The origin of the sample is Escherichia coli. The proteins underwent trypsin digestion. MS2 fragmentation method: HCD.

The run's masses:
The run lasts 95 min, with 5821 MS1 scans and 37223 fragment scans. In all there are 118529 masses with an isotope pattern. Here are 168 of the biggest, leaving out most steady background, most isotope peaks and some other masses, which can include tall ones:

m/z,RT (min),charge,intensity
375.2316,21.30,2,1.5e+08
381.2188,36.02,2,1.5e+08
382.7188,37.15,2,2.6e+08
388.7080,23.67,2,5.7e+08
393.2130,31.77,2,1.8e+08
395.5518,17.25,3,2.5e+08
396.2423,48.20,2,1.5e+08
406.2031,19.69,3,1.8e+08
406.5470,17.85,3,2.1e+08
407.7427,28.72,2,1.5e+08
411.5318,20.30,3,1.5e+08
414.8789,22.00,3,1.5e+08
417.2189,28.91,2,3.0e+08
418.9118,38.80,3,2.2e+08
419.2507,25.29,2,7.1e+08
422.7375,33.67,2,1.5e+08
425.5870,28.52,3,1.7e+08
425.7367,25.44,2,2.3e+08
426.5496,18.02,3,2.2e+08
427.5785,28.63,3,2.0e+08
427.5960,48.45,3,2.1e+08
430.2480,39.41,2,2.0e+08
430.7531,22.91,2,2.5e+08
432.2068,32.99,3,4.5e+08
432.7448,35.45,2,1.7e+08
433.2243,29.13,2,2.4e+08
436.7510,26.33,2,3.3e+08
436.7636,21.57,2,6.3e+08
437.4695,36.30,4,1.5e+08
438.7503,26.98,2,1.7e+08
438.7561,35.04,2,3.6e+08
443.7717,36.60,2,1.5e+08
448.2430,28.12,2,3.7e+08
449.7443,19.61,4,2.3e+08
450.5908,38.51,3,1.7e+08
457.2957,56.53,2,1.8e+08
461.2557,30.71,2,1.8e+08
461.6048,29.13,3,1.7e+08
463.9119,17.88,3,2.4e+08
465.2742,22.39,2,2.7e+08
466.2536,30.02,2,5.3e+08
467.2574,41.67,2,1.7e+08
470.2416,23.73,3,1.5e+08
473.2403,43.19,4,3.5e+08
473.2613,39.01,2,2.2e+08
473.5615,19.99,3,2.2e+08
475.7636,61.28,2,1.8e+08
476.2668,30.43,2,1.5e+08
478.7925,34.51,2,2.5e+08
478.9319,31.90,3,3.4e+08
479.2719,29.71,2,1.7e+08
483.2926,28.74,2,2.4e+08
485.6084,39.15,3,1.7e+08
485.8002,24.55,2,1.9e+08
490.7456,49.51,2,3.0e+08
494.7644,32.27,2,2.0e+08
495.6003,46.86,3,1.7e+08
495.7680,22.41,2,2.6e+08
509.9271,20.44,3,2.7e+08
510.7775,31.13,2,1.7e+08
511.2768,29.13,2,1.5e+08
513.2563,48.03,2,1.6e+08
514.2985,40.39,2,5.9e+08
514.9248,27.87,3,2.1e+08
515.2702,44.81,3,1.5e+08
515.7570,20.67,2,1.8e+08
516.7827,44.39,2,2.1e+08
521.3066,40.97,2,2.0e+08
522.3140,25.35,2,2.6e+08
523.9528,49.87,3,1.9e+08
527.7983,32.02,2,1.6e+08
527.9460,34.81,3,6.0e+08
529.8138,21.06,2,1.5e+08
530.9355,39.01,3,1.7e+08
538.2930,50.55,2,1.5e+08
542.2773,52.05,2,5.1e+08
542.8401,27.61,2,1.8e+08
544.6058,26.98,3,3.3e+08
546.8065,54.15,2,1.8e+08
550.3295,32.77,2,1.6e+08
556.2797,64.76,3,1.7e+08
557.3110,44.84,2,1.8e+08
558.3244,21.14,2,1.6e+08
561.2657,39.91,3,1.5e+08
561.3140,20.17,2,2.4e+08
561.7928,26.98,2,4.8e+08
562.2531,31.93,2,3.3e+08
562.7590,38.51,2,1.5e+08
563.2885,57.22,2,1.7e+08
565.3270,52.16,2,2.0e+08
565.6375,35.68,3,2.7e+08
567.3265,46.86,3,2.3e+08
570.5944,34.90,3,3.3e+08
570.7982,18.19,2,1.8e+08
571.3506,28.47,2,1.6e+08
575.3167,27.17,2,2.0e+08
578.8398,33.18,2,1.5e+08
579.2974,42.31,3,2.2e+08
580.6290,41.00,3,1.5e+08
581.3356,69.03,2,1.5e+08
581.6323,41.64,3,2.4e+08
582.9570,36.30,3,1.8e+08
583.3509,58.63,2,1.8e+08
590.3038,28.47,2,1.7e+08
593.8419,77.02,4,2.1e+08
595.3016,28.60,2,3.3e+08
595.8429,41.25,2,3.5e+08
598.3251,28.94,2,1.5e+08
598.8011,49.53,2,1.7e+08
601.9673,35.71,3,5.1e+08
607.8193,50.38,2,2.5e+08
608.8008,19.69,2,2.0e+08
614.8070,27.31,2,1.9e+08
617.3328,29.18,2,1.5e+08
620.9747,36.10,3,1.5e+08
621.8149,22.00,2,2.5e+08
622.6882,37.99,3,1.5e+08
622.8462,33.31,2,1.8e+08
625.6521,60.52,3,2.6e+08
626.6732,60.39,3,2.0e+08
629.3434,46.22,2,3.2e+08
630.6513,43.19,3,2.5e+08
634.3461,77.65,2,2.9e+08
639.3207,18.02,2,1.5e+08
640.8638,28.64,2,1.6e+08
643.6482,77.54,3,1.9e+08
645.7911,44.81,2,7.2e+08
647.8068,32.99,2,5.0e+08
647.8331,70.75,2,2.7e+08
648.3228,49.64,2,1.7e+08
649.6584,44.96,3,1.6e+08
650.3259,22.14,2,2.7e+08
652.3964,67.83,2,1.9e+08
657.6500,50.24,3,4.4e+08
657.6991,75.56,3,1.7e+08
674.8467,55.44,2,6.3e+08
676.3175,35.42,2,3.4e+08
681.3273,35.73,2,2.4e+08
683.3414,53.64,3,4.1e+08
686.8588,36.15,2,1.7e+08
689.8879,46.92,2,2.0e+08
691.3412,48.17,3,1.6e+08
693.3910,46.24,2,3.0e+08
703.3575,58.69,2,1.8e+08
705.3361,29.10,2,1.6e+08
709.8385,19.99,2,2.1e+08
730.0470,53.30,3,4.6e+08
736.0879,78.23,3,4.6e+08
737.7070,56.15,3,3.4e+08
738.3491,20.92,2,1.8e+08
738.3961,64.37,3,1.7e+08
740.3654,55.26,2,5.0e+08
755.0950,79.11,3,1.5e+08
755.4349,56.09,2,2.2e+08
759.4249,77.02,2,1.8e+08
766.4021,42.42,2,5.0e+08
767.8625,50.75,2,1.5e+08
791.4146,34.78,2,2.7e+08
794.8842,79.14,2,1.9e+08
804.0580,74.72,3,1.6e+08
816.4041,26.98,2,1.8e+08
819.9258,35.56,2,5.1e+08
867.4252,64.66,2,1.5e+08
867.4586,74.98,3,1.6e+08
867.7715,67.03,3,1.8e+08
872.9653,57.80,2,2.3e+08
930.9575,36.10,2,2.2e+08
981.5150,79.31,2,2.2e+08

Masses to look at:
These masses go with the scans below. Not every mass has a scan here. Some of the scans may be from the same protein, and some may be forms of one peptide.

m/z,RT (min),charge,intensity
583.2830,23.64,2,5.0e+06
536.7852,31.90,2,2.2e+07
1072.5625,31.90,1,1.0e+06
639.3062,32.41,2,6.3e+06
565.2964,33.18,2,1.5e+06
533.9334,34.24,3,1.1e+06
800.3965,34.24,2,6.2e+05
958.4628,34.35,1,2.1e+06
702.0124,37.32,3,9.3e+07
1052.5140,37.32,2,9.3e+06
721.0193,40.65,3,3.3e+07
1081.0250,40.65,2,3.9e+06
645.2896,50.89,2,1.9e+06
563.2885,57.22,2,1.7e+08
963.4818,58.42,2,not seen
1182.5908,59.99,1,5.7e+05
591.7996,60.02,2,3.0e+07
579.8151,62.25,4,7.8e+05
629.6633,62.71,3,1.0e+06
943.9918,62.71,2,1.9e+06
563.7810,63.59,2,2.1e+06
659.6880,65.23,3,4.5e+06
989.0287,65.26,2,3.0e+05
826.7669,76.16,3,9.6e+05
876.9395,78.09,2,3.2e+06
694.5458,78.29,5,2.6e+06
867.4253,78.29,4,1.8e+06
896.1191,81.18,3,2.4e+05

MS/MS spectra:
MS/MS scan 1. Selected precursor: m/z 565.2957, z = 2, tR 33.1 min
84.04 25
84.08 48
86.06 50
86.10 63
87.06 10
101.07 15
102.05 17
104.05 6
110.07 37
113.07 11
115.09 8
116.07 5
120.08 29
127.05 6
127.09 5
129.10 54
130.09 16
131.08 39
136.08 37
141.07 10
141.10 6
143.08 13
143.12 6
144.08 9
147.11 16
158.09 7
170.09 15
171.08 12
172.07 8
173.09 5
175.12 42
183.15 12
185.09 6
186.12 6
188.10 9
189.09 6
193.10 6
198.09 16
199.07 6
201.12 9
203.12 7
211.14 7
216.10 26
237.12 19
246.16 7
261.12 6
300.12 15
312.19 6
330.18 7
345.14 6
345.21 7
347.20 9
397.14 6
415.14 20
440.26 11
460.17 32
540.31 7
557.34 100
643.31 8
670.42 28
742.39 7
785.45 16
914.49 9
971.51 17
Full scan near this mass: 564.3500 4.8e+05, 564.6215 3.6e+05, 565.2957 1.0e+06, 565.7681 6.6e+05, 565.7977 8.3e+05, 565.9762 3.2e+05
What each peak is:
175.12	y_1+ +R
246.16	y_2+ +A
347.20	y_3+ +T
557.34	y_5+ +PI
670.42	y_6+ +I
785.45	y_7+ +D
914.49	y_8+ +E
971.51	y_9+ +G
216.10	b_2+ +(cam)-TG
345.14	b_3+ +E
460.17	b_4+ +D
158.09	y_1-NH3+
330.18	y_3-NH3+
540.31	y_5-NH3+
198.09	b_2-H2O+
131.08	a_1+
188.10	a_2+
173.09	internal TA
183.15	internal IP-CO
211.14	internal IP
312.19	internal PIT
84.04	imm E-H2O
86.10	imm L/I
102.05	imm E
Sequences that fit:
- (cam)-TGEDIPITAR: 85%
Protein: Integration host factor subunit alpha (ihfA, P0A6X9)

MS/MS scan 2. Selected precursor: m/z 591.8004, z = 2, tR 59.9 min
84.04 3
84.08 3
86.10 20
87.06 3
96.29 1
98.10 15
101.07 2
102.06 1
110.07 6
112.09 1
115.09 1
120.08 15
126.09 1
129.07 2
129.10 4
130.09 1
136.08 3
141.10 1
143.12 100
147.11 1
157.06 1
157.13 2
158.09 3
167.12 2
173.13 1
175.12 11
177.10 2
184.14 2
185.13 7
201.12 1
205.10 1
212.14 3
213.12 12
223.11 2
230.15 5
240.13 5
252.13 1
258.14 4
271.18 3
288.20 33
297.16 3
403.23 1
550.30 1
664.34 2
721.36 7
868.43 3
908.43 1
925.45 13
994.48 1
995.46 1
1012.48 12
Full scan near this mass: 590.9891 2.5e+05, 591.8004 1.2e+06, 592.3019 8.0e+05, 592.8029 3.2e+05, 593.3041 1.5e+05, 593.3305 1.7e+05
What each peak is:
175.12	y_1+ +R
288.20	y_2+ +L
403.23	y_3+ +D
550.30	y_4+ +F
664.34	y_5+ +N
721.36	y_6+ +G
868.43	y_7+ +F
925.45	y_8+ +G
1012.48	y_9+ +S
258.14	b_2+ +(cam)-LS
158.09	y_1-NH3+
271.18	y_2-NH3+
908.43	y_8-NH3+
994.48	y_9-H2O+
995.46	y_9-NH3+
240.13	b_2-H2O+
297.16	b_3-H2O+
143.12	a_1+
230.15	a_2+
177.10	internal GF-CO
205.10	internal GF
86.10	imm L/I
87.06	imm N
112.09	imm R-NH3
120.08	imm F
Sequences that fit:
- (cam)-LSGFGNFDLR: 85%
Protein: Integration host factor subunit alpha (ihfA, P0A6X9)

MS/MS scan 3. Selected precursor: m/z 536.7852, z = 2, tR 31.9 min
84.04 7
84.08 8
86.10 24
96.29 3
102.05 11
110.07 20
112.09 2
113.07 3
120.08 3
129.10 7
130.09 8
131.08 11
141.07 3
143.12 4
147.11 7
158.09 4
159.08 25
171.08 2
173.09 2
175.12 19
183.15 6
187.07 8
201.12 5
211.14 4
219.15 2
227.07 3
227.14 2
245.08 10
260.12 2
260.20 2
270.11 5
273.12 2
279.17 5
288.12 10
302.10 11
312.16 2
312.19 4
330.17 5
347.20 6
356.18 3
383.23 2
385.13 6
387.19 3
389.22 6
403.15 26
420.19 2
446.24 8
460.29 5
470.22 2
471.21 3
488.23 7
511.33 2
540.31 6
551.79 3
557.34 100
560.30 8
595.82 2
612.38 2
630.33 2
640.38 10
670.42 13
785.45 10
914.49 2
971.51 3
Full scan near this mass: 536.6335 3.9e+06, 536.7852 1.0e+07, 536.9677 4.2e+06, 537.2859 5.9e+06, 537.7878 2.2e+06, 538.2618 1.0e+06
Compared with scan 1, this peptide measures about 57.02 Da lighter. Shared peaks include scan 1's y_1+, y_3+, y_5+, y_6+, y_7+, y_8+ and y_9+. Shifted by that mass: scan 1's b_2+ to 159.08, b_3+ to 288.12, b_4+ to 403.15.
What each peak is:
175.12	y_1+ +R
347.20	y_3+ +TA
460.29	y_4+ +I
557.34	y_5+ +P
279.17	y_5++
670.42	y_6+ +I
785.45	y_7+ +D
914.49	y_8+ +E
971.51	y_9+ +G
159.08	b_2+ +TG
288.12	b_3+ +E
403.15	b_4+ +D
158.09	y_1-NH3+
330.17	y_3-NH3+
540.31	y_5-NH3+
141.07	b_2-H2O+
270.11	b_3-H2O+
385.13	b_4-H2O+
131.08	a_2+
260.12	a_3+
173.09	internal TA
183.15	internal IP-CO
187.07	internal GE
211.14	internal IP
227.07	internal ED-H2O
245.08	internal ED
302.10	internal GED
312.19	internal PIT
383.23	internal PITA
84.04	imm E-H2O
86.10	imm L/I
102.05	imm E
112.09	imm R-NH3
Sequences that fit:
- TGEDIPITAR: 99%
Protein: Integration host factor subunit alpha (ihfA, P0A6X9)

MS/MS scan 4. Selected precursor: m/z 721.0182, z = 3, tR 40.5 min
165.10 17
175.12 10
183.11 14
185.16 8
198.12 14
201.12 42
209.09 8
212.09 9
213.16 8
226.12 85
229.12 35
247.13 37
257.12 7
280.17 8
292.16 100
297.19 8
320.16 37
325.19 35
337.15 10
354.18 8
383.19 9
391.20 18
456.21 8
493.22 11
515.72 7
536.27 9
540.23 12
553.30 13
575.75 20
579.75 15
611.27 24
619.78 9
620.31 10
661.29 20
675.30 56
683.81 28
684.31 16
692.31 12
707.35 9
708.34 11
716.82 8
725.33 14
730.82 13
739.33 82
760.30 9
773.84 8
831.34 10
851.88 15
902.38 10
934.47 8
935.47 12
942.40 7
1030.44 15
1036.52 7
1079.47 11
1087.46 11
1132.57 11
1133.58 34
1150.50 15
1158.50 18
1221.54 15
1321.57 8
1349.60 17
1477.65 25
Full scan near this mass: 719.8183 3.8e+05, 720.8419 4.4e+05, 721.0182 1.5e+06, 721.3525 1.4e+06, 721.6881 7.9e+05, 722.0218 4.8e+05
What each peak is:
247.13	y_2+ +DI
320.16	b_2+ +(cam)-VY
391.20	b_3+ +A
942.40	b_8+
1079.47	b_9+ +H
540.23	b_9++
1150.50	b_10+ +A
575.75	b_10++
1221.54	b_11+ +A
611.27	b_11++
1349.60	b_12+ +Q
675.30	b_12++
1477.65	b_13+ +Q
739.33	b_13++
851.88	b_15++ +PQ
229.12	y_2-H2O+
730.82	b_13-NH3++
292.16	a_2+
185.16	internal VL-CO
198.12	internal QP-CO
213.16	internal VL
226.12	internal QP
257.12	internal QQ
325.19	internal PQV
354.18	internal QQP
Sequences that fit:
- (cam)-VYAGNEHNHAAQQPQVLDI: 70%
Protein: Large ribosomal subunit protein uL13 (rplM, P0AA12), if the peptide is right

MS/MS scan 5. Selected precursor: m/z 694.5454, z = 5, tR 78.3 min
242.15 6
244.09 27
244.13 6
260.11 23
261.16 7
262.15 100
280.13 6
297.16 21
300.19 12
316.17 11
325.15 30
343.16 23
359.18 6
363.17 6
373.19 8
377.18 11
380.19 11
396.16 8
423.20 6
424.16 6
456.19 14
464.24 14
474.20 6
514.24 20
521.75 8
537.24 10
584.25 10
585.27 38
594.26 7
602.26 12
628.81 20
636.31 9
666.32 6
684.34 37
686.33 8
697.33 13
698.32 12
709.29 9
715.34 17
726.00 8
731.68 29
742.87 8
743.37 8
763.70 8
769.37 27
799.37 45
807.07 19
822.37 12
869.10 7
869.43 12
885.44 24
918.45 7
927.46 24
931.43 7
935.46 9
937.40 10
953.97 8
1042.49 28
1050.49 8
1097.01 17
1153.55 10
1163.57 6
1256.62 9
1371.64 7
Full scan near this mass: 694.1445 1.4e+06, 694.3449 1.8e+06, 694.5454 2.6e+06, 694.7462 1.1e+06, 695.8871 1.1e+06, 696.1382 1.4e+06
What each peak is:
262.15	y_2+ +SR
377.18	y_3+ +D
514.24	y_4+ +H
585.27	y_5+ +A
684.34	y_6+ +V
799.37	y_7+ +D
927.46	y_8+ +K
464.24	y_8++
1042.49	y_9+ +D
521.75	y_9++
1256.62	y_11+ +TL
628.81	y_11++
1371.64	y_12+ +D
686.33	y_12++
742.87	y_13++ +I
885.44	y_16++ +GLD
953.97	y_17++ +H
636.31	y_17+++
1097.01	y_20++ +GDN
731.68	y_20+++
1153.55	y_21++ +L
769.37	y_21+++
807.07	y_22+++ +L
869.10	y_24+++ +SV
244.09	b_2+ +EN
343.16	b_3+ +V
474.20	b_4+ +M
602.26	b_5+ +Q
715.34	b_6+ +L
325.15	b_3-H2O+
456.19	b_4-H2O+
584.25	b_5-H2O+
697.33	b_6-H2O+
698.32	b_6-NH3+
931.43	b_8-H2O+
242.15	internal QL
244.13	internal DK
260.11	internal MQ
261.16	internal LF
300.19	internal SVL
359.18	internal VMQ
373.19	internal MQL
423.20	internal HGLD
424.16	internal GDNH
743.37	y_13++ isotope
869.43	y_24+++ isotope
Sequences that fit:
- ENVMQLFSVLLGDNHGLDIDTLDKDVAHDSR as its M+2 isotope: 99%
Protein: Glycine dehydrogenase (decarboxylating) (gcvP, Q8XD33)

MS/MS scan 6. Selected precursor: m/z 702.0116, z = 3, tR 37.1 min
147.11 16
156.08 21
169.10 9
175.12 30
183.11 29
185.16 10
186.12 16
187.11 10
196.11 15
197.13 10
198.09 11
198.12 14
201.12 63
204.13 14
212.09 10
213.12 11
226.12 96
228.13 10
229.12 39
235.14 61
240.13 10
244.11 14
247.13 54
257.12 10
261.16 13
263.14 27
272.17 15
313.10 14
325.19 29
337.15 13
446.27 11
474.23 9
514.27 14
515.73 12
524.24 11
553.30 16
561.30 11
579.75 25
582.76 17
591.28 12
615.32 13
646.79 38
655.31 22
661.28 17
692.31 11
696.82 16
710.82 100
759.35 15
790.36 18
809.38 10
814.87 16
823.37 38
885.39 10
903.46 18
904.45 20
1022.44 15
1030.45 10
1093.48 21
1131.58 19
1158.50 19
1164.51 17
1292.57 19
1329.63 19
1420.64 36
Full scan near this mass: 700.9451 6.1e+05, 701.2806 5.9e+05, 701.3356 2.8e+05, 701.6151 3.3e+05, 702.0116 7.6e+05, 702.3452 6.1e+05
What each peak is:
247.13	y_2+ +DI
263.14	b_2+ +VY
885.39	b_8+
1022.44	b_9+ +H
1093.48	b_10+ +A
1164.51	b_11+ +A
582.76	b_11++
1292.57	b_12+ +Q
646.79	b_12++
1420.64	b_13+ +Q
710.82	b_13++
759.35	b_14++ +P
823.37	b_15++ +Q
229.12	y_2-H2O+
235.14	a_2+
325.19	internal PQV
553.30	internal PQVLD
Sequences that fit:
- VYAGNEHNHAAQQPQVLDI: 99%
Protein: Large ribosomal subunit protein uL13 (rplM, P0AA12)

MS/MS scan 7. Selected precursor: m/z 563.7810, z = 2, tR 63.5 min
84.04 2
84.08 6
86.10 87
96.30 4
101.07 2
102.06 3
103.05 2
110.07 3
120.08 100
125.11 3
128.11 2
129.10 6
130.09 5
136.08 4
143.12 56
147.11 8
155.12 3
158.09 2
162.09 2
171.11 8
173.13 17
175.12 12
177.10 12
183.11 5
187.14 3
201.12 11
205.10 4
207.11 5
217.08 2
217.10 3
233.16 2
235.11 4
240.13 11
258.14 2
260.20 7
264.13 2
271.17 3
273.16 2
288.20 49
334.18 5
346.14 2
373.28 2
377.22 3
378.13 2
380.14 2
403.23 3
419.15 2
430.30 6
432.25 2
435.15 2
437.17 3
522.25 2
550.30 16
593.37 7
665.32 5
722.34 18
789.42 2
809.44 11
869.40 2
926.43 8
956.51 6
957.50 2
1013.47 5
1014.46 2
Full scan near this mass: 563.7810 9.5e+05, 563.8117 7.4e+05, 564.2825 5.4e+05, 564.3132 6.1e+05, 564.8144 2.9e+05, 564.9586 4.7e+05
Compared with scan 2, the neutral mass is about 56.04 Da lighter. Recurring here: scan 2's y_1+, y_2+, y_3+ and y_4+. Shifted by that mass: that scan's y_6+ to 665.32 (y_5+ here), y_8+ to 869.40 (y_7+ here).
What each peak is:
175.12	y_1+ +R
288.20	y_2+ +L
403.23	y_3+ +D
550.30	y_4+ +F
665.32	y_5+ +N(deam)
722.34	y_6+ +G
869.40	y_7+ +F
926.43	y_8+ +G
1013.47	y_9+ +S
201.12	b_2+ +LS
258.14	b_3+ +G
158.09	y_1-NH3+
271.17	y_2-NH3+
183.11	b_2-H2O+
240.13	b_3-H2O+
173.13	a_2+
177.10	internal GF-CO
205.10	internal GF
378.13	internal N(deam)FD
86.10	imm L/I
120.08	imm F
Sequences that fit:
- LSGFGN(deam)FDLR: 99%
Protein: Integration host factor subunit alpha (ihfA, P0A6X9)

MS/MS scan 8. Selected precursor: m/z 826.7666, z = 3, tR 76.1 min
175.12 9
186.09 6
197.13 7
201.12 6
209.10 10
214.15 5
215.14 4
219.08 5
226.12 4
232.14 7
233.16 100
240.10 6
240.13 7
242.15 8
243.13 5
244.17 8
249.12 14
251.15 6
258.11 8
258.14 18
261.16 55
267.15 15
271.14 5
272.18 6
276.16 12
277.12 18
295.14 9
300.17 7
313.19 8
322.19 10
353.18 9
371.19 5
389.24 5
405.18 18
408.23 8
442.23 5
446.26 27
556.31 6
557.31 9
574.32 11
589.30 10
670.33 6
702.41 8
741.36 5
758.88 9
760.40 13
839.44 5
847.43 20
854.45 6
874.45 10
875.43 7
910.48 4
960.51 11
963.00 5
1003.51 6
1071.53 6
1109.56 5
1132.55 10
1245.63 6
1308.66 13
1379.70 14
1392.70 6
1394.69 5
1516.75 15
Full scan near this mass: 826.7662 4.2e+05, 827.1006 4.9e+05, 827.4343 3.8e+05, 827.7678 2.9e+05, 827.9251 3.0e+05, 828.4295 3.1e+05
What each peak is:
276.16	y_2+ +EK
389.24	y_3+ +I
446.26	y_4+ +G
574.32	y_5+ +Q
760.40	y_6+ +W
847.43	y_7+ +S
960.51	y_8+ +L
1308.66	y_11+ +GYQ
1379.70	y_12+ +A
1516.75	y_13+ +H
758.88	y_13++
1109.56	y_19++
261.16	b_2+ +IF
408.23	b_3+ +F
258.14	y_2-H2O+
556.31	y_5-H2O+
963.00	y_17-NH3++
233.16	a_2+
186.09	internal QG
201.12	internal LS
209.10	internal HA
214.15	internal QL-CO
215.14	internal IE-CO
240.10	internal EQ-H2O
242.15	internal QL
243.13	internal IE
249.12	internal FE-CO
251.15	internal IH
258.11	internal EQ
267.15	internal FF-CO
277.12	internal FE
295.14	internal FF
313.19	internal QLA
322.19	internal AIH
353.18	internal EQL-H2O
371.19	internal EQL
405.18	internal FEQ
442.23	internal EQLA
Sequences that fit:
- IFFEQLAIHAGYQLSWQGIEK: 99%
Protein: Probable protein adenylyltransferase Fic (fic, P20605)
Likely interfering peptide: FIFLEEGDIAEITR/2 at m/z 826.93, with y_1+ 175.12, y_6+ 702.41, y_9+ 1003.51, y_10+ 1132.55, y_11+ 1245.63, y_12+ 1392.70

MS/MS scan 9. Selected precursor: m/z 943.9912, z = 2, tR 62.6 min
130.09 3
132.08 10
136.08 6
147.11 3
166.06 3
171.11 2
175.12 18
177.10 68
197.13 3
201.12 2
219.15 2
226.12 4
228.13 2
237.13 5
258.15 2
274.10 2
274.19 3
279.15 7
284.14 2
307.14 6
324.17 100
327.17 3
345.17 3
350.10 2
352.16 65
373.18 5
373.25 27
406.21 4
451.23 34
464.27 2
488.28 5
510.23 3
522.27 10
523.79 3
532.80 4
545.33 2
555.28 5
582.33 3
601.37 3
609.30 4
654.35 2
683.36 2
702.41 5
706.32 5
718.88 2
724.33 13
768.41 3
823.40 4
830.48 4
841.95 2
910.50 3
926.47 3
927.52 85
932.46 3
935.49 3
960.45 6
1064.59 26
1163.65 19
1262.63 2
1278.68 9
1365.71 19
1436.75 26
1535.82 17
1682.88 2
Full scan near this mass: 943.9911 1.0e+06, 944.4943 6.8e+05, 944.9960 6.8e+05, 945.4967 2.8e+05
What each peak is:
175.12	y_1+ +R
274.19	y_2+ +V
373.25	y_3+ +V
488.28	y_4+ +D
601.37	y_5+ +L
702.41	y_6+ +T
927.52	y_8+ +PQ
464.27	y_8++
1064.59	y_9+ +H
532.80	y_9++
1163.65	y_10+ +V
582.33	y_10++
1278.68	y_11+ +D
1365.71	y_12+ +S
683.36	y_12++
1436.75	y_13+ +A
718.88	y_13++
1535.82	y_14+ +V
768.41	y_14++
1682.88	y_15+ +F
841.95	y_15++
352.16	b_2+ +(cam)-FF
451.23	b_3+ +V
522.27	b_4+ +A
609.30	b_5+ +S
724.33	b_6+ +D
823.40	b_7+ +V
960.45	b_8+ +H
910.50	y_8-NH3+
523.79	y_9-H2O++
706.32	b_6-H2O+
177.10	a_1+
324.17	a_2+
932.46	a_8+
935.49	parent-NH3++
171.11	internal VA
226.12	internal PQ
237.13	internal VH
258.15	internal VAS
274.10	internal ASD
327.17	internal PQT
555.28	internal PQTLD
654.35	internal PQTLDV
Sequences that fit:
- (cam)-FFVASDVHPQTLDVVR: 90%
Protein: Glycine dehydrogenase (decarboxylating) (gcvP, Q8XD33)

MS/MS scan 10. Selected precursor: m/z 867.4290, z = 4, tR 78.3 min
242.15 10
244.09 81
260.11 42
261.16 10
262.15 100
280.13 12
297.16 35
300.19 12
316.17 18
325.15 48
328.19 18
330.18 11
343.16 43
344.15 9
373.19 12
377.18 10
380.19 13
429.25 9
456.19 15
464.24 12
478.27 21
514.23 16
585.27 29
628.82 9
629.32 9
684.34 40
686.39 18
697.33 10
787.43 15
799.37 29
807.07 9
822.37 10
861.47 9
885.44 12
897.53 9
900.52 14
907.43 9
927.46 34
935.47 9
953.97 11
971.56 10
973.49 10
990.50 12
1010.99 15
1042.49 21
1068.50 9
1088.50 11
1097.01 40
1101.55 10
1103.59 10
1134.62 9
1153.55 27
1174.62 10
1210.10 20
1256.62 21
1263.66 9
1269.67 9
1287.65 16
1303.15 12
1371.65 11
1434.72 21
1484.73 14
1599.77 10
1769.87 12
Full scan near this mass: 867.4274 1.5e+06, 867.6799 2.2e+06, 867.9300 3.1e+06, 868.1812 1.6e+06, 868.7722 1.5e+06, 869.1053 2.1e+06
What each peak is:
262.15	y_2+ +SR
377.18	y_3+ +D
514.23	y_4+ +H
585.27	y_5+ +A
684.34	y_6+ +V
799.37	y_7+ +D
927.46	y_8+ +K
464.24	y_8++
1042.49	y_9+ +D
1256.62	y_11+ +TL
628.82	y_11++
1371.65	y_12+ +D
1484.73	y_13+ +I
1599.77	y_14+ +D
1769.87	y_16+ +GL
885.44	y_16++
953.97	y_17++ +H
1010.99	y_18++ +N
1068.50	y_19++ +D
1097.01	y_20++ +G
1153.55	y_21++ +L
1210.10	y_22++ +L
807.07	y_22+++
1303.15	y_24++ +SV
244.09	b_2+ +EN
343.16	b_3+ +V
1088.50	y_20-NH3++
325.15	b_3-H2O+
456.19	b_4-H2O+
697.33	b_6-H2O+
242.15	internal QL
260.11	internal MQ
261.16	internal LF
300.19	internal SVL
373.19	internal MQL
629.32	y_11++ isotope
Sequences that fit:
- ENVMQLFSVLLGDNHGLDIDTLDKDVAHDSR: 99%
Protein: Glycine dehydrogenase (decarboxylating) (gcvP, Q8XD33)

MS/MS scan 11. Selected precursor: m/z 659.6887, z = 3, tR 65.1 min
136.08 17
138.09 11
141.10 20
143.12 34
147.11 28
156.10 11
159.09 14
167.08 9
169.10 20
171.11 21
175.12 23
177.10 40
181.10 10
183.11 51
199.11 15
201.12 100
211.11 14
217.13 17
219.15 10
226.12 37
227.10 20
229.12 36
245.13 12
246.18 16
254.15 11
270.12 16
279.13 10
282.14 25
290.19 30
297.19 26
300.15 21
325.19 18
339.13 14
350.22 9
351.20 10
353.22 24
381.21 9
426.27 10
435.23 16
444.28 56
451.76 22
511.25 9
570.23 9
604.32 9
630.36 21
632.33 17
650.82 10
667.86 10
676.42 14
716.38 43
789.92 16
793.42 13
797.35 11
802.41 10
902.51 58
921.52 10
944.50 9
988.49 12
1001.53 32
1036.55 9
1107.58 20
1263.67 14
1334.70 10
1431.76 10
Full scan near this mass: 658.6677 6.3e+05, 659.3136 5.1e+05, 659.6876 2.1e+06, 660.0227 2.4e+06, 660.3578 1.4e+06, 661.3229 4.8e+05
What each peak is:
147.11	y_1+ +K
246.18	y_2+ +V
444.28	y_4+ +PT
630.36	y_5+ +W
793.42	y_6+ +Y
921.52	y_7+ +K
1036.55	y_8+ +D
1107.58	y_9+ +A
1263.67	y_11+ +GV
667.86	y_12++ +A
1431.76	y_13+ +P
716.38	y_13++
789.92	y_14++ +F
229.12	b_2+ +EV
300.15	b_3+ +A
426.27	y_4-H2O+
211.11	b_2-H2O+
282.14	b_3-H2O+
381.21	b_4-H2O+
201.12	a_2+
141.10	internal PA-CO
143.12	internal VA-CO
169.10	internal PA
171.11	internal VA
181.10	internal PT-H2O
199.11	internal PT
217.13	internal FP-CO
226.12	internal PAG
245.13	internal FP
325.19	internal PAGV
511.25	internal PAGVAD
136.08	imm Y
159.09	imm W
Sequences that fit:
- EVAVFPAGVADKYWPTVK: 99%
Protein: Glycine dehydrogenase (decarboxylating) (gcvP, Q8XD33)

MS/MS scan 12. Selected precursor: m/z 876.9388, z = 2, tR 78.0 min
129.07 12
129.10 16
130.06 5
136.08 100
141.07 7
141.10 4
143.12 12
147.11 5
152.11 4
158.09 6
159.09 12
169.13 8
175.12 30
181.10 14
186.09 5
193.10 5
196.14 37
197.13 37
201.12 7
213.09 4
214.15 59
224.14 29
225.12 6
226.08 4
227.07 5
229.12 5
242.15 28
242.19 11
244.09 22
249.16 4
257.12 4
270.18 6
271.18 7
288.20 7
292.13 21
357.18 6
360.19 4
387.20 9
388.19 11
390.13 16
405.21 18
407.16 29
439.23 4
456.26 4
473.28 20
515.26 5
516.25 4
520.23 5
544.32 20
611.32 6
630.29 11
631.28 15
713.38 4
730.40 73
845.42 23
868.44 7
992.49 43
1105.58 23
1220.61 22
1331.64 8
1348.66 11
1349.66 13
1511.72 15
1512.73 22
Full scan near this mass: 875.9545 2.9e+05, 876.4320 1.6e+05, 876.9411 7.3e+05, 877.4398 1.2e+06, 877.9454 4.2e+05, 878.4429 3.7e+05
What each peak is:
175.12	y_1+ +R
288.20	y_2+ +L
473.28	y_4+ +GQ
544.32	y_5+ +A
730.40	y_6+ +W
845.42	y_7+ +D
992.49	y_8+ +F
1105.58	y_9+ +I
1220.61	y_10+ +D
1348.66	y_11+ +Q
1511.72	y_12+ +Y
242.15	b_2+ +QL
405.21	b_3+ +Y
158.09	y_1-NH3+
271.18	y_2-NH3+
456.26	y_4-NH3+
713.38	y_6-NH3+
1331.64	y_11-NH3+
224.14	b_2-H2O+
225.12	b_2-NH3+
387.20	b_3-H2O+
388.19	b_3-NH3+
515.26	b_4-H2O+
516.25	b_4-NH3+
630.29	b_5-H2O+
631.28	b_5-NH3+
214.15	a_2+
129.07	internal AG
186.09	internal GQ
201.12	internal DI-CO
229.12	internal DI
244.09	internal QD
257.12	internal AGQ
292.13	internal YQ
357.18	internal QDI
407.16	internal YQD
136.08	imm Y
159.09	imm W
1349.66	y_11+ isotope
1512.73	y_12+ isotope
Sequences that fit:
- QLYQDIFDWAGQLR: 99%
Protein: Probable protein adenylyltransferase Fic (fic, P20605)

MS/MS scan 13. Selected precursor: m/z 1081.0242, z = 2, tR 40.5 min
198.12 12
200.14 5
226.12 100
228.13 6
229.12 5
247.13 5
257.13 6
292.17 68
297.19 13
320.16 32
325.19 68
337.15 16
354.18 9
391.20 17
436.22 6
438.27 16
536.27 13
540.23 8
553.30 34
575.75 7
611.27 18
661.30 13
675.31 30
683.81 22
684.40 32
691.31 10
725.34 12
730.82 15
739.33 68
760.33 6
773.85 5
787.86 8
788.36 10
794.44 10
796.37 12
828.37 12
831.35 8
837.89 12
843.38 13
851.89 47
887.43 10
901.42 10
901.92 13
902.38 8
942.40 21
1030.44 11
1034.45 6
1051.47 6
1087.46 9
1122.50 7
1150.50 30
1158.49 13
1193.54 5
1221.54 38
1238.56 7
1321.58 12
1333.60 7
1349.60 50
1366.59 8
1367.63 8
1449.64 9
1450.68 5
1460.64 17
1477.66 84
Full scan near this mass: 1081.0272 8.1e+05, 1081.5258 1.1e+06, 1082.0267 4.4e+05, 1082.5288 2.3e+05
Relative to scan 6, the neutral mass is about 57.02 Da heavier. The peaks in common include scan 6's y_2+. Shifted by that mass, divided by the ion's charge: scan 6's b_2+ to 320.16, b_8+ to 942.40, b_10+ to 1150.50, b_11+ to 1221.54, b_11++ to 611.27.
What each peak is:
247.13	y_2+ +DI
684.40	y_6+
320.16	b_2+ +(cam)-VY
391.20	b_3+ +A
691.31	b_6+ +GNE
828.37	b_7+ +H
942.40	b_8+ +N
540.23	b_9++ +H
1150.50	b_10+ +A
575.75	b_10++
1221.54	b_11+ +A
611.27	b_11++
1349.60	b_12+ +Q
675.31	b_12++
1477.66	b_13+ +Q
739.33	b_13++
787.86	b_14++ +P
851.89	b_15++ +Q
901.42	b_16++ +V
229.12	y_2-H2O+
794.44	y_7-H2O+
1460.64	b_13-NH3+
730.82	b_13-NH3++
843.38	b_15-NH3++
292.17	a_2+
1122.50	a_10+
1193.54	a_11+
198.12	internal QP-CO
200.14	internal QV-CO
226.12	internal QP
228.13	internal QV
257.13	internal QQ
325.19	internal PQV
354.18	internal QQP
438.27	internal PQVL
553.30	internal PQVLD
788.36	b_14++ isotope
901.92	b_16++ isotope
Sequences that fit:
- (cam)-VYAGNEHNHAAQQPQVLDI: 65%
Protein: Large ribosomal subunit protein uL13 (rplM, P0AA12), if the peptide is right

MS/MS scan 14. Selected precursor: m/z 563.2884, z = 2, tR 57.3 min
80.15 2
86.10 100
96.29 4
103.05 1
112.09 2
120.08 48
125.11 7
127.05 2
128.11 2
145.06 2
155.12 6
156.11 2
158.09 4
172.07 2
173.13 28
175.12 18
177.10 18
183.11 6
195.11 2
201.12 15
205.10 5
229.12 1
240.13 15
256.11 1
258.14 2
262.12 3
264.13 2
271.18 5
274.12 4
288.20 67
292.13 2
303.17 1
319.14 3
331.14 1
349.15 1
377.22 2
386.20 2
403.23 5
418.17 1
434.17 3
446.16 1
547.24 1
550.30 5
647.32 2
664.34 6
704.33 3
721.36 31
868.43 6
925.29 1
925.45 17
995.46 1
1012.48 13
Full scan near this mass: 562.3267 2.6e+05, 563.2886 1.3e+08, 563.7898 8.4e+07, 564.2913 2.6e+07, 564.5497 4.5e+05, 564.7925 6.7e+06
Relative to scan 2, this peptide measures about 57.02 Da lighter. Shared peaks include scan 2's y_2+, y_3+, y_4+, y_5+, y_6+, y_7+, y_8+ and y_9+. Shifted by that mass: that scan's b_2+ to 201.12.
What each peak is:
175.12	y_1+ +R
288.20	y_2+ +L
403.23	y_3+ +D
550.30	y_4+ +F
664.34	y_5+ +N
721.36	y_6+ +G
868.43	y_7+ +F
925.45	y_8+ +G
1012.48	y_9+ +S
201.12	b_2+ +LS
258.14	b_3+ +G
158.09	y_1-NH3+
271.18	y_2-NH3+
386.20	y_3-NH3+
647.32	y_5-NH3+
704.33	y_6-NH3+
995.46	y_9-NH3+
183.11	b_2-H2O+
240.13	b_3-H2O+
173.13	a_2+
127.05	internal SG-H2O
145.06	internal SG
172.07	internal GN
177.10	internal GF-CO
205.10	internal GF
229.12	internal DL
262.12	internal NF
274.12	internal SGF-H2O
292.13	internal SGF
319.14	internal FGN
349.15	internal SGFG
434.17	internal GNFD
86.10	imm L/I
112.09	imm R-NH3
120.08	imm F
Sequences that fit:
- LSGFGNFDLR: 99%
Protein: Integration host factor subunit alpha (ihfA, P0A6X9)

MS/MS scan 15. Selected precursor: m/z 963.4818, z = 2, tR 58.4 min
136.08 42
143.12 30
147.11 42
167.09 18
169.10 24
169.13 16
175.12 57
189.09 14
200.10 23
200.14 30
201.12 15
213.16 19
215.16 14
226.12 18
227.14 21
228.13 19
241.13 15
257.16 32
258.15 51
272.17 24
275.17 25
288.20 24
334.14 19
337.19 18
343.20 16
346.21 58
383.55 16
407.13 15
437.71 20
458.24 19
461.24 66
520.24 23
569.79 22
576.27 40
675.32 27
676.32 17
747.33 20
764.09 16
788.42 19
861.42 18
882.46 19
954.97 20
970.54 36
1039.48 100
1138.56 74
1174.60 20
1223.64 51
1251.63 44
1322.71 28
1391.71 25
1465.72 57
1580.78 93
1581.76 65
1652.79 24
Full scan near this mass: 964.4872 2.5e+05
What each peak is:
147.11	y_1+ +K
275.17	y_2+ +Q
346.21	y_3+ +A
461.24	y_4+ +D
576.27	y_5+ +D
675.32	y_6+ +V
788.42	y_7+ +I
458.24	b_4+
1039.48	b_9+
520.24	b_9++
1138.56	b_10+ +V
569.79	b_10++
1251.63	b_11+ +I
1465.72	b_13+ +VD
1580.78	b_14+ +D
257.16	y_2-H2O+
258.15	y_2-NH3+
241.13	b_2-NH3+
1223.64	a_11+
954.97	parent-NH3++
200.10	internal AQ
213.16	internal VI
334.14	internal GFE
Sequences that fit:
- TRAETFGFEVIVDDAQK: 99%
Protein: Glycine dehydrogenase (decarboxylating) (gcvP, Q8XD33)

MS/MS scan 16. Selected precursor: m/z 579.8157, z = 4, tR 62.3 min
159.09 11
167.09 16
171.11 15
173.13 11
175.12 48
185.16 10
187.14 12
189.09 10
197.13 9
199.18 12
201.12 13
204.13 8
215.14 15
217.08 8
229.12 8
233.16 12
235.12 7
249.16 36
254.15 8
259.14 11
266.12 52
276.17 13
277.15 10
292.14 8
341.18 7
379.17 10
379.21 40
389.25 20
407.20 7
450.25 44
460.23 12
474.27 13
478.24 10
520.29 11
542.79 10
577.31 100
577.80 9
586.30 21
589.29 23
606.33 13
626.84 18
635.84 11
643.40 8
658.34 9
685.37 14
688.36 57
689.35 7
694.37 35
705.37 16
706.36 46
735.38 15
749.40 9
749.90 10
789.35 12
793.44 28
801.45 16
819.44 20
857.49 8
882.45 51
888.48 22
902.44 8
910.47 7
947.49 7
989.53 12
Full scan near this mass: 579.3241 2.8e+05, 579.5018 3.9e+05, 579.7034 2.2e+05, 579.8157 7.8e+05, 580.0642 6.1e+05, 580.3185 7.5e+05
What each peak is:
175.12	y_1+ +R
276.17	y_2+ +T
389.25	y_3+ +L
520.29	y_4+ +M
577.31	y_5+ +G
706.36	y_6+ +E
819.44	y_7+ +I
266.12	b_2+ +(cam)-AH
379.21	b_3+ +L
450.25	b_4+ +A
694.37	b_6+ +PF
793.44	b_7+ +V
542.79	b_10++ +PGH
586.30	b_11++ +S
635.84	b_12++ +V
685.37	b_13++ +V
749.40	b_14++ +Q
259.14	y_2-NH3+
705.37	y_13-NH3++
626.84	b_12-H2O++
187.14	internal LT-CO
197.13	internal VP
215.14	internal LT
254.15	internal VPG
292.14	internal PGH
379.17	internal PGHS
478.24	internal PGHSV
749.90	b_14++ isotope
Sequences that fit:
- (cam)-AHLAPFVPGHSVVQIEGMLTR: 30%
- AH(cam)LAPFVPGHSVVQIEGMLTR: 5%
The site of the modification is ambiguous.
Protein: Glycine dehydrogenase (decarboxylating) (gcvP, Q8XD33), if the peptide is right

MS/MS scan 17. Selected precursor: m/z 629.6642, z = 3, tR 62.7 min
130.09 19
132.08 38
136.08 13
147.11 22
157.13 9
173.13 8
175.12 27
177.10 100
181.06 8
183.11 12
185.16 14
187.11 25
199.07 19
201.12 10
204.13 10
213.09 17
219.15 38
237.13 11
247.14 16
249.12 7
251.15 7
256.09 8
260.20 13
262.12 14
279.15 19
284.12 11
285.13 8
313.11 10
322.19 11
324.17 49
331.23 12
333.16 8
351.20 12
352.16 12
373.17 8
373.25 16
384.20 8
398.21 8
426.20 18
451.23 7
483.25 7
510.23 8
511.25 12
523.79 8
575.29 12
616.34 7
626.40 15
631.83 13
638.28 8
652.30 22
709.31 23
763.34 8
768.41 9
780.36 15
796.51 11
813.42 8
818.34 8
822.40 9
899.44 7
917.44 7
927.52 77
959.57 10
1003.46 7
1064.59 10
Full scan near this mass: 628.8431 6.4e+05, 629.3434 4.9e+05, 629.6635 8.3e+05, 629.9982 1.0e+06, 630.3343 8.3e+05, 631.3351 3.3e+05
What each peak is:
175.12	y_1+ +R
373.25	y_3+ +VV
927.52	y_8+
1064.59	y_9+ +H
768.41	y_14++
352.16	b_2+ +(cam)-FF
451.23	b_3+ +V
523.79	y_9-H2O++
177.10	a_1+
324.17	a_2+
373.17	internal VASD
Sequences that fit:
- (cam)-FFVASDVHPQTLDVVR: 35%
Protein: Glycine dehydrogenase (decarboxylating) (gcvP, Q8XD33), if the peptide is right

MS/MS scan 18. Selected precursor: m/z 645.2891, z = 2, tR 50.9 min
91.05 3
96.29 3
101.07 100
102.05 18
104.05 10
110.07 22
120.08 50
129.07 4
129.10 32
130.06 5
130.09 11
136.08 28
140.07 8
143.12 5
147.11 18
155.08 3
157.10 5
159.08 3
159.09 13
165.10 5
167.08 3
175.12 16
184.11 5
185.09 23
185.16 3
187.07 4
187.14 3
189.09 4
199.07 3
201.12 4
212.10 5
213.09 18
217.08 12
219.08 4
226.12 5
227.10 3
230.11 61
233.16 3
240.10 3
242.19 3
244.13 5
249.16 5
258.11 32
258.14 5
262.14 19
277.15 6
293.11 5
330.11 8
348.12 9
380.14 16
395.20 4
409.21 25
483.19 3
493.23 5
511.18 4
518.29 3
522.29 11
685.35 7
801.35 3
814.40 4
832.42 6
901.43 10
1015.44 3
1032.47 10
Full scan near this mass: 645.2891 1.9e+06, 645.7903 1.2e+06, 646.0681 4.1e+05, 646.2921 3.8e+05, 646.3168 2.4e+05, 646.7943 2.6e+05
What each peak is:
147.11	y_1+ +K
262.14	y_2+ +D
409.21	y_3+ +F
522.29	y_4+ +L
685.35	y_5+ +Y
814.40	y_6+ +E
901.43	y_7+ +S
1032.47	y_8+ +M
129.07	b_1+ +(cam)-A
258.11	b_2+ +E
129.10	y_1-H2O+
130.09	y_1-NH3+
244.13	y_2-H2O+
1015.44	y_8-NH3+
240.10	b_2-H2O+
101.07	a_1+
230.11	a_2+
189.09	internal SE-CO
199.07	internal SE-H2O
217.08	internal SE
219.08	internal MS
249.16	internal YL-CO
277.15	internal YL
293.11	internal EY
330.11	internal EMS-H2O
348.12	internal EMS
380.14	internal SEY
493.23	internal SEYL
511.18	internal MSEY
102.05	imm E
104.05	imm M
120.08	imm F
136.08	imm Y
Sequences that fit:
- (cam)-AEMSEYLFDK: 80%
Protein: Integration host factor subunit alpha (ihfA, P0A6X9), if the peptide is right

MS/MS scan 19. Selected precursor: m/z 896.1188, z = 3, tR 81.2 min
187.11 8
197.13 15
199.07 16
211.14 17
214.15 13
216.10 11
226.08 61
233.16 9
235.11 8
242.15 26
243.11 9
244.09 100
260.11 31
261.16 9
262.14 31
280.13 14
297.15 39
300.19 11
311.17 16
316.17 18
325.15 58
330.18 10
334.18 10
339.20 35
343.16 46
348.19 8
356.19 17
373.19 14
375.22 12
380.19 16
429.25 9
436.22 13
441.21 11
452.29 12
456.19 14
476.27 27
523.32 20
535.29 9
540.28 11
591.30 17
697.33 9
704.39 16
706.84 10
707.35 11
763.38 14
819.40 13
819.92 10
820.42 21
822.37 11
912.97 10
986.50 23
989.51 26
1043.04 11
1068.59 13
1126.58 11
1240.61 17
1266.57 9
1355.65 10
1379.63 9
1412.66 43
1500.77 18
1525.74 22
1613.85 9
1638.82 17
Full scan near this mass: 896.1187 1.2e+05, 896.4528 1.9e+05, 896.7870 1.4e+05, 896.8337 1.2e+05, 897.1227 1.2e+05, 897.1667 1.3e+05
Against scan 10, the neutral mass is about 780.35 Da lighter. The peaks in common include that scan's b_2+ and b_3+. Shifted by that mass: scan 10's y_9+ to 262.14 (y_2+ here), y_11+ to 476.27 (y_4+ here), y_12+ to 591.30 (y_5+ here), y_13+ to 704.39 (y_6+ here), y_14+ to 819.40 (y_7+ here).
What each peak is:
262.14	y_2+ +DK
375.22	y_3+ +L
476.27	y_4+ +T
591.30	y_5+ +D
704.39	y_6+ +I
819.40	y_7+ +D
989.51	y_9+ +GL
1126.58	y_10+ +H
1240.61	y_11+ +N
1355.65	y_12+ +D
1412.66	y_13+ +G
706.84	y_13++
1525.74	y_14+ +L
763.38	y_14++
1638.82	y_15+ +L
819.92	y_15++
912.97	y_17++ +SV
986.50	y_18++ +F
1043.04	y_19++ +L
244.09	b_2+ +EN
343.16	b_3+ +V
226.08	b_2-H2O+
325.15	b_3-H2O+
456.19	b_4-H2O+
697.33	b_6-H2O+
216.10	a_2+
187.11	internal SV
214.15	internal QL-CO
233.16	internal LF-CO
235.11	internal FS
242.15	internal QL
260.11	internal MQ
261.16	internal LF
300.19	internal SVL
316.17	internal FSV-H2O
330.18	internal LFS-H2O
334.18	internal FSV
348.19	internal LFS
373.19	internal MQL
707.35	y_13++ isotope
Sequences that fit:
- ENVMQLFSVLLGDNHGLDIDTLDK: 99%
Protein: Glycine dehydrogenase (decarboxylating) (gcvP, Q8XD33)

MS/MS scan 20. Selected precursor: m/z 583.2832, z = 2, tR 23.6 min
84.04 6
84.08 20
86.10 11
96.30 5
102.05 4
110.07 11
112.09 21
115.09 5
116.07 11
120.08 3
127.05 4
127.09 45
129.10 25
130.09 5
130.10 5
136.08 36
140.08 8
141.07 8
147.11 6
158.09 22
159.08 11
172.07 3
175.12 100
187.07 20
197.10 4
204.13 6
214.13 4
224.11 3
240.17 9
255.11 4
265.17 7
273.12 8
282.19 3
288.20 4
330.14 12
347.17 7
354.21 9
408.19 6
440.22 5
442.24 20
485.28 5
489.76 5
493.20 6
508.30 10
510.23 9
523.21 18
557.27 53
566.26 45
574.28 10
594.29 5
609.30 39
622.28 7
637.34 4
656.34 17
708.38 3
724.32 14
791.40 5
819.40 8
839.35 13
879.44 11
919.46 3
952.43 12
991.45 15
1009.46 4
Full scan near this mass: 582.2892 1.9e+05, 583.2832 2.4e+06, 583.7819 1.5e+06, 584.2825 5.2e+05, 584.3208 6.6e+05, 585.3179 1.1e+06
What each peak is:
175.12	y_1+ +R
347.17	y_3+ +GD
510.23	y_4+ +Y
609.30	y_5+ +V
724.32	y_6+ +D
839.35	y_7+ +D
952.43	y_8+ +L
214.13	b_1+ +(cam)-R
442.24	b_3+ +LD
557.27	b_4+ +D
656.34	b_5+ +V
819.40	b_6+ +Y
991.45	b_8+ +GD
158.09	y_1-NH3+
273.12	y_2-NH3+
330.14	y_3-NH3+
493.20	y_4-NH3+
791.40	a_6+
574.28	parent-H2O++
86.10	imm L/I
112.09	imm R-NH3
136.08	imm Y
Sequences that fit:
- (cam)-RLDDVYGDR: 85%
Protein: Glycine dehydrogenase (decarboxylating) (gcvP, Q8XD33)

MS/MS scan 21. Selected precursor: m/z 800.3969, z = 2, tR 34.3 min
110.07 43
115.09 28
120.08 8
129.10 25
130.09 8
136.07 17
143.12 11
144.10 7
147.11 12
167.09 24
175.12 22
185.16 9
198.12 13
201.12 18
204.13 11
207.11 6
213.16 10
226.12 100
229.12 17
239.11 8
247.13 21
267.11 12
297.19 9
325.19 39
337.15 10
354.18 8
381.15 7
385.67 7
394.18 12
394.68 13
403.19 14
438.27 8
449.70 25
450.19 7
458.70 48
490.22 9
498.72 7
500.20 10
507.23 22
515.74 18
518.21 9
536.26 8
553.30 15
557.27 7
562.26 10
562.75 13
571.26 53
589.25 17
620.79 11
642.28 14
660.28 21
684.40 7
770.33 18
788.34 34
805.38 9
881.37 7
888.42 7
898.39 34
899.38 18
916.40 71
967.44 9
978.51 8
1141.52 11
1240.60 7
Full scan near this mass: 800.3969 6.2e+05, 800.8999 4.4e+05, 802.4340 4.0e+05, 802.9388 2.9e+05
Compared with scan 6, the neutral mass is about 504.23 Da lighter. Recurring here: that scan's y_2+. Shifted by that mass: scan 6's b_8+ to 381.15 (b_3+ here), b_9+ to 518.21 (b_4+ here), b_10+ to 589.25 (b_5+ here), b_11+ to 660.28 (b_6+ here), b_12+ to 788.34 (b_7+ here).
What each peak is:
247.13	y_2+ +DI
684.40	y_6+
267.11	b_2+ +EH
381.15	b_3+ +N
518.21	b_4+ +H
589.25	b_5+ +A
660.28	b_6+ +A
788.34	b_7+ +Q
394.68	b_7++
916.40	b_8+ +Q
458.70	b_8++
507.23	b_9++ +P
1141.52	b_10+ +Q
571.26	b_10++
1240.60	b_11+ +V
620.79	b_11++
229.12	y_2-H2O+
500.20	b_4-H2O+
642.28	b_6-H2O+
770.33	b_7-H2O+
385.67	b_7-H2O++
898.39	b_8-H2O+
899.38	b_8-NH3+
449.70	b_8-H2O++
450.19	b_8-NH3++
498.72	b_9-NH3++
562.26	b_10-H2O++
562.75	b_10-NH3++
239.11	a_2+
490.22	a_4+
185.16	internal VL-CO
198.12	internal QP-CO
213.16	internal VL
226.12	internal QP
325.19	internal PQV
354.18	internal QQP
394.18	internal NHAA
438.27	internal PQVL
553.30	internal PQVLD
110.07	imm H
Sequences that fit:
- EHNHAAQQPQVLDI: 99%
Protein: Large ribosomal subunit protein uL13 (rplM, P0AA12)

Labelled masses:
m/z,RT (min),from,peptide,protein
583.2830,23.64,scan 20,(cam)-RLDDVYGDR,gcvP
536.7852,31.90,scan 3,TGEDIPITAR,ihfA
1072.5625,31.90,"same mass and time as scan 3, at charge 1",TGEDIPITAR,ihfA
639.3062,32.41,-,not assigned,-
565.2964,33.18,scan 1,(cam)-TGEDIPITAR,ihfA
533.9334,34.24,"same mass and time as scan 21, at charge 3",EHNHAAQQPQVLDI,rplM
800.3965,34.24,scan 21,EHNHAAQQPQVLDI,rplM
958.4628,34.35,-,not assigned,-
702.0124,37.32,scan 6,VYAGNEHNHAAQQPQVLDI,rplM
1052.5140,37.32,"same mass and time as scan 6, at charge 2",VYAGNEHNHAAQQPQVLDI,rplM
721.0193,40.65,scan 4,(cam)-VYAGNEHNHAAQQPQVLDI (uncertain),"rplM, if the peptide is right"
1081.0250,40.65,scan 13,(cam)-VYAGNEHNHAAQQPQVLDI (uncertain),"rplM, if the peptide is right"
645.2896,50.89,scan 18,(cam)-AEMSEYLFDK (uncertain),"ihfA, if the peptide is right"
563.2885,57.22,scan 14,LSGFGNFDLR,ihfA
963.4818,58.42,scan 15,TRAETFGFEVIVDDAQK,gcvP
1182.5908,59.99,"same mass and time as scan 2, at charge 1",(cam)-LSGFGNFDLR,ihfA
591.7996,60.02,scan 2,(cam)-LSGFGNFDLR,ihfA
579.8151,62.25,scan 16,(cam)-AHLAPFVPGHSVVQIEGMLTR (only a guess),"gcvP, if the peptide is right"
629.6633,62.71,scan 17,(cam)-FFVASDVHPQTLDVVR (only a guess),"gcvP, if the peptide is right"
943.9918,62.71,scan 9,(cam)-FFVASDVHPQTLDVVR,gcvP
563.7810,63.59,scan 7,LSGFGN(deam)FDLR,ihfA
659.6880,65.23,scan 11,EVAVFPAGVADKYWPTVK,gcvP
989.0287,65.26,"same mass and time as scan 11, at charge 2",EVAVFPAGVADKYWPTVK,gcvP
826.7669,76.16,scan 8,IFFEQLAIHAGYQLSWQGIEK,fic
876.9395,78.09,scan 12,QLYQDIFDWAGQLR,fic
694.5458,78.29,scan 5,ENVMQLFSVLLGDNHGLDIDTLDKDVAHDSR as its M+2 isotope,gcvP
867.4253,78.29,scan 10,ENVMQLFSVLLGDNHGLDIDTLDKDVAHDSR,gcvP
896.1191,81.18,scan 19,ENVMQLFSVLLGDNHGLDIDTLDK,gcvP

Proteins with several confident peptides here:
- Scans 1, 2, 3, 7 and 14: 2 peptides of Integration host factor subunit alpha (ihfA, P0A6X9). These scans cover residues 46-55 and 67-76 of its 99 residues. Scan 18 may belong here too.
- Scans 5, 9, 10, 11, 15, 19 and 20: 6 peptides of Glycine dehydrogenase (decarboxylating) (gcvP, Q8XD33). These scans cover residues 173-205, 431-461 and 918-944 of its 957 residues. Scans 16 and 17 may belong here too.
- Scans 6 and 21: 2 peptides of Large ribosomal subunit protein uL13 (rplM, P0AA12). These scans cover residues 124-142 of its 142 residues. Scans 4 and 13 may belong here too.
- Scans 8 and 12: 2 peptides of Probable protein adenylyltransferase Fic (fic, P20605). These scans cover residues 65-78 and 147-167 of its 200 residues.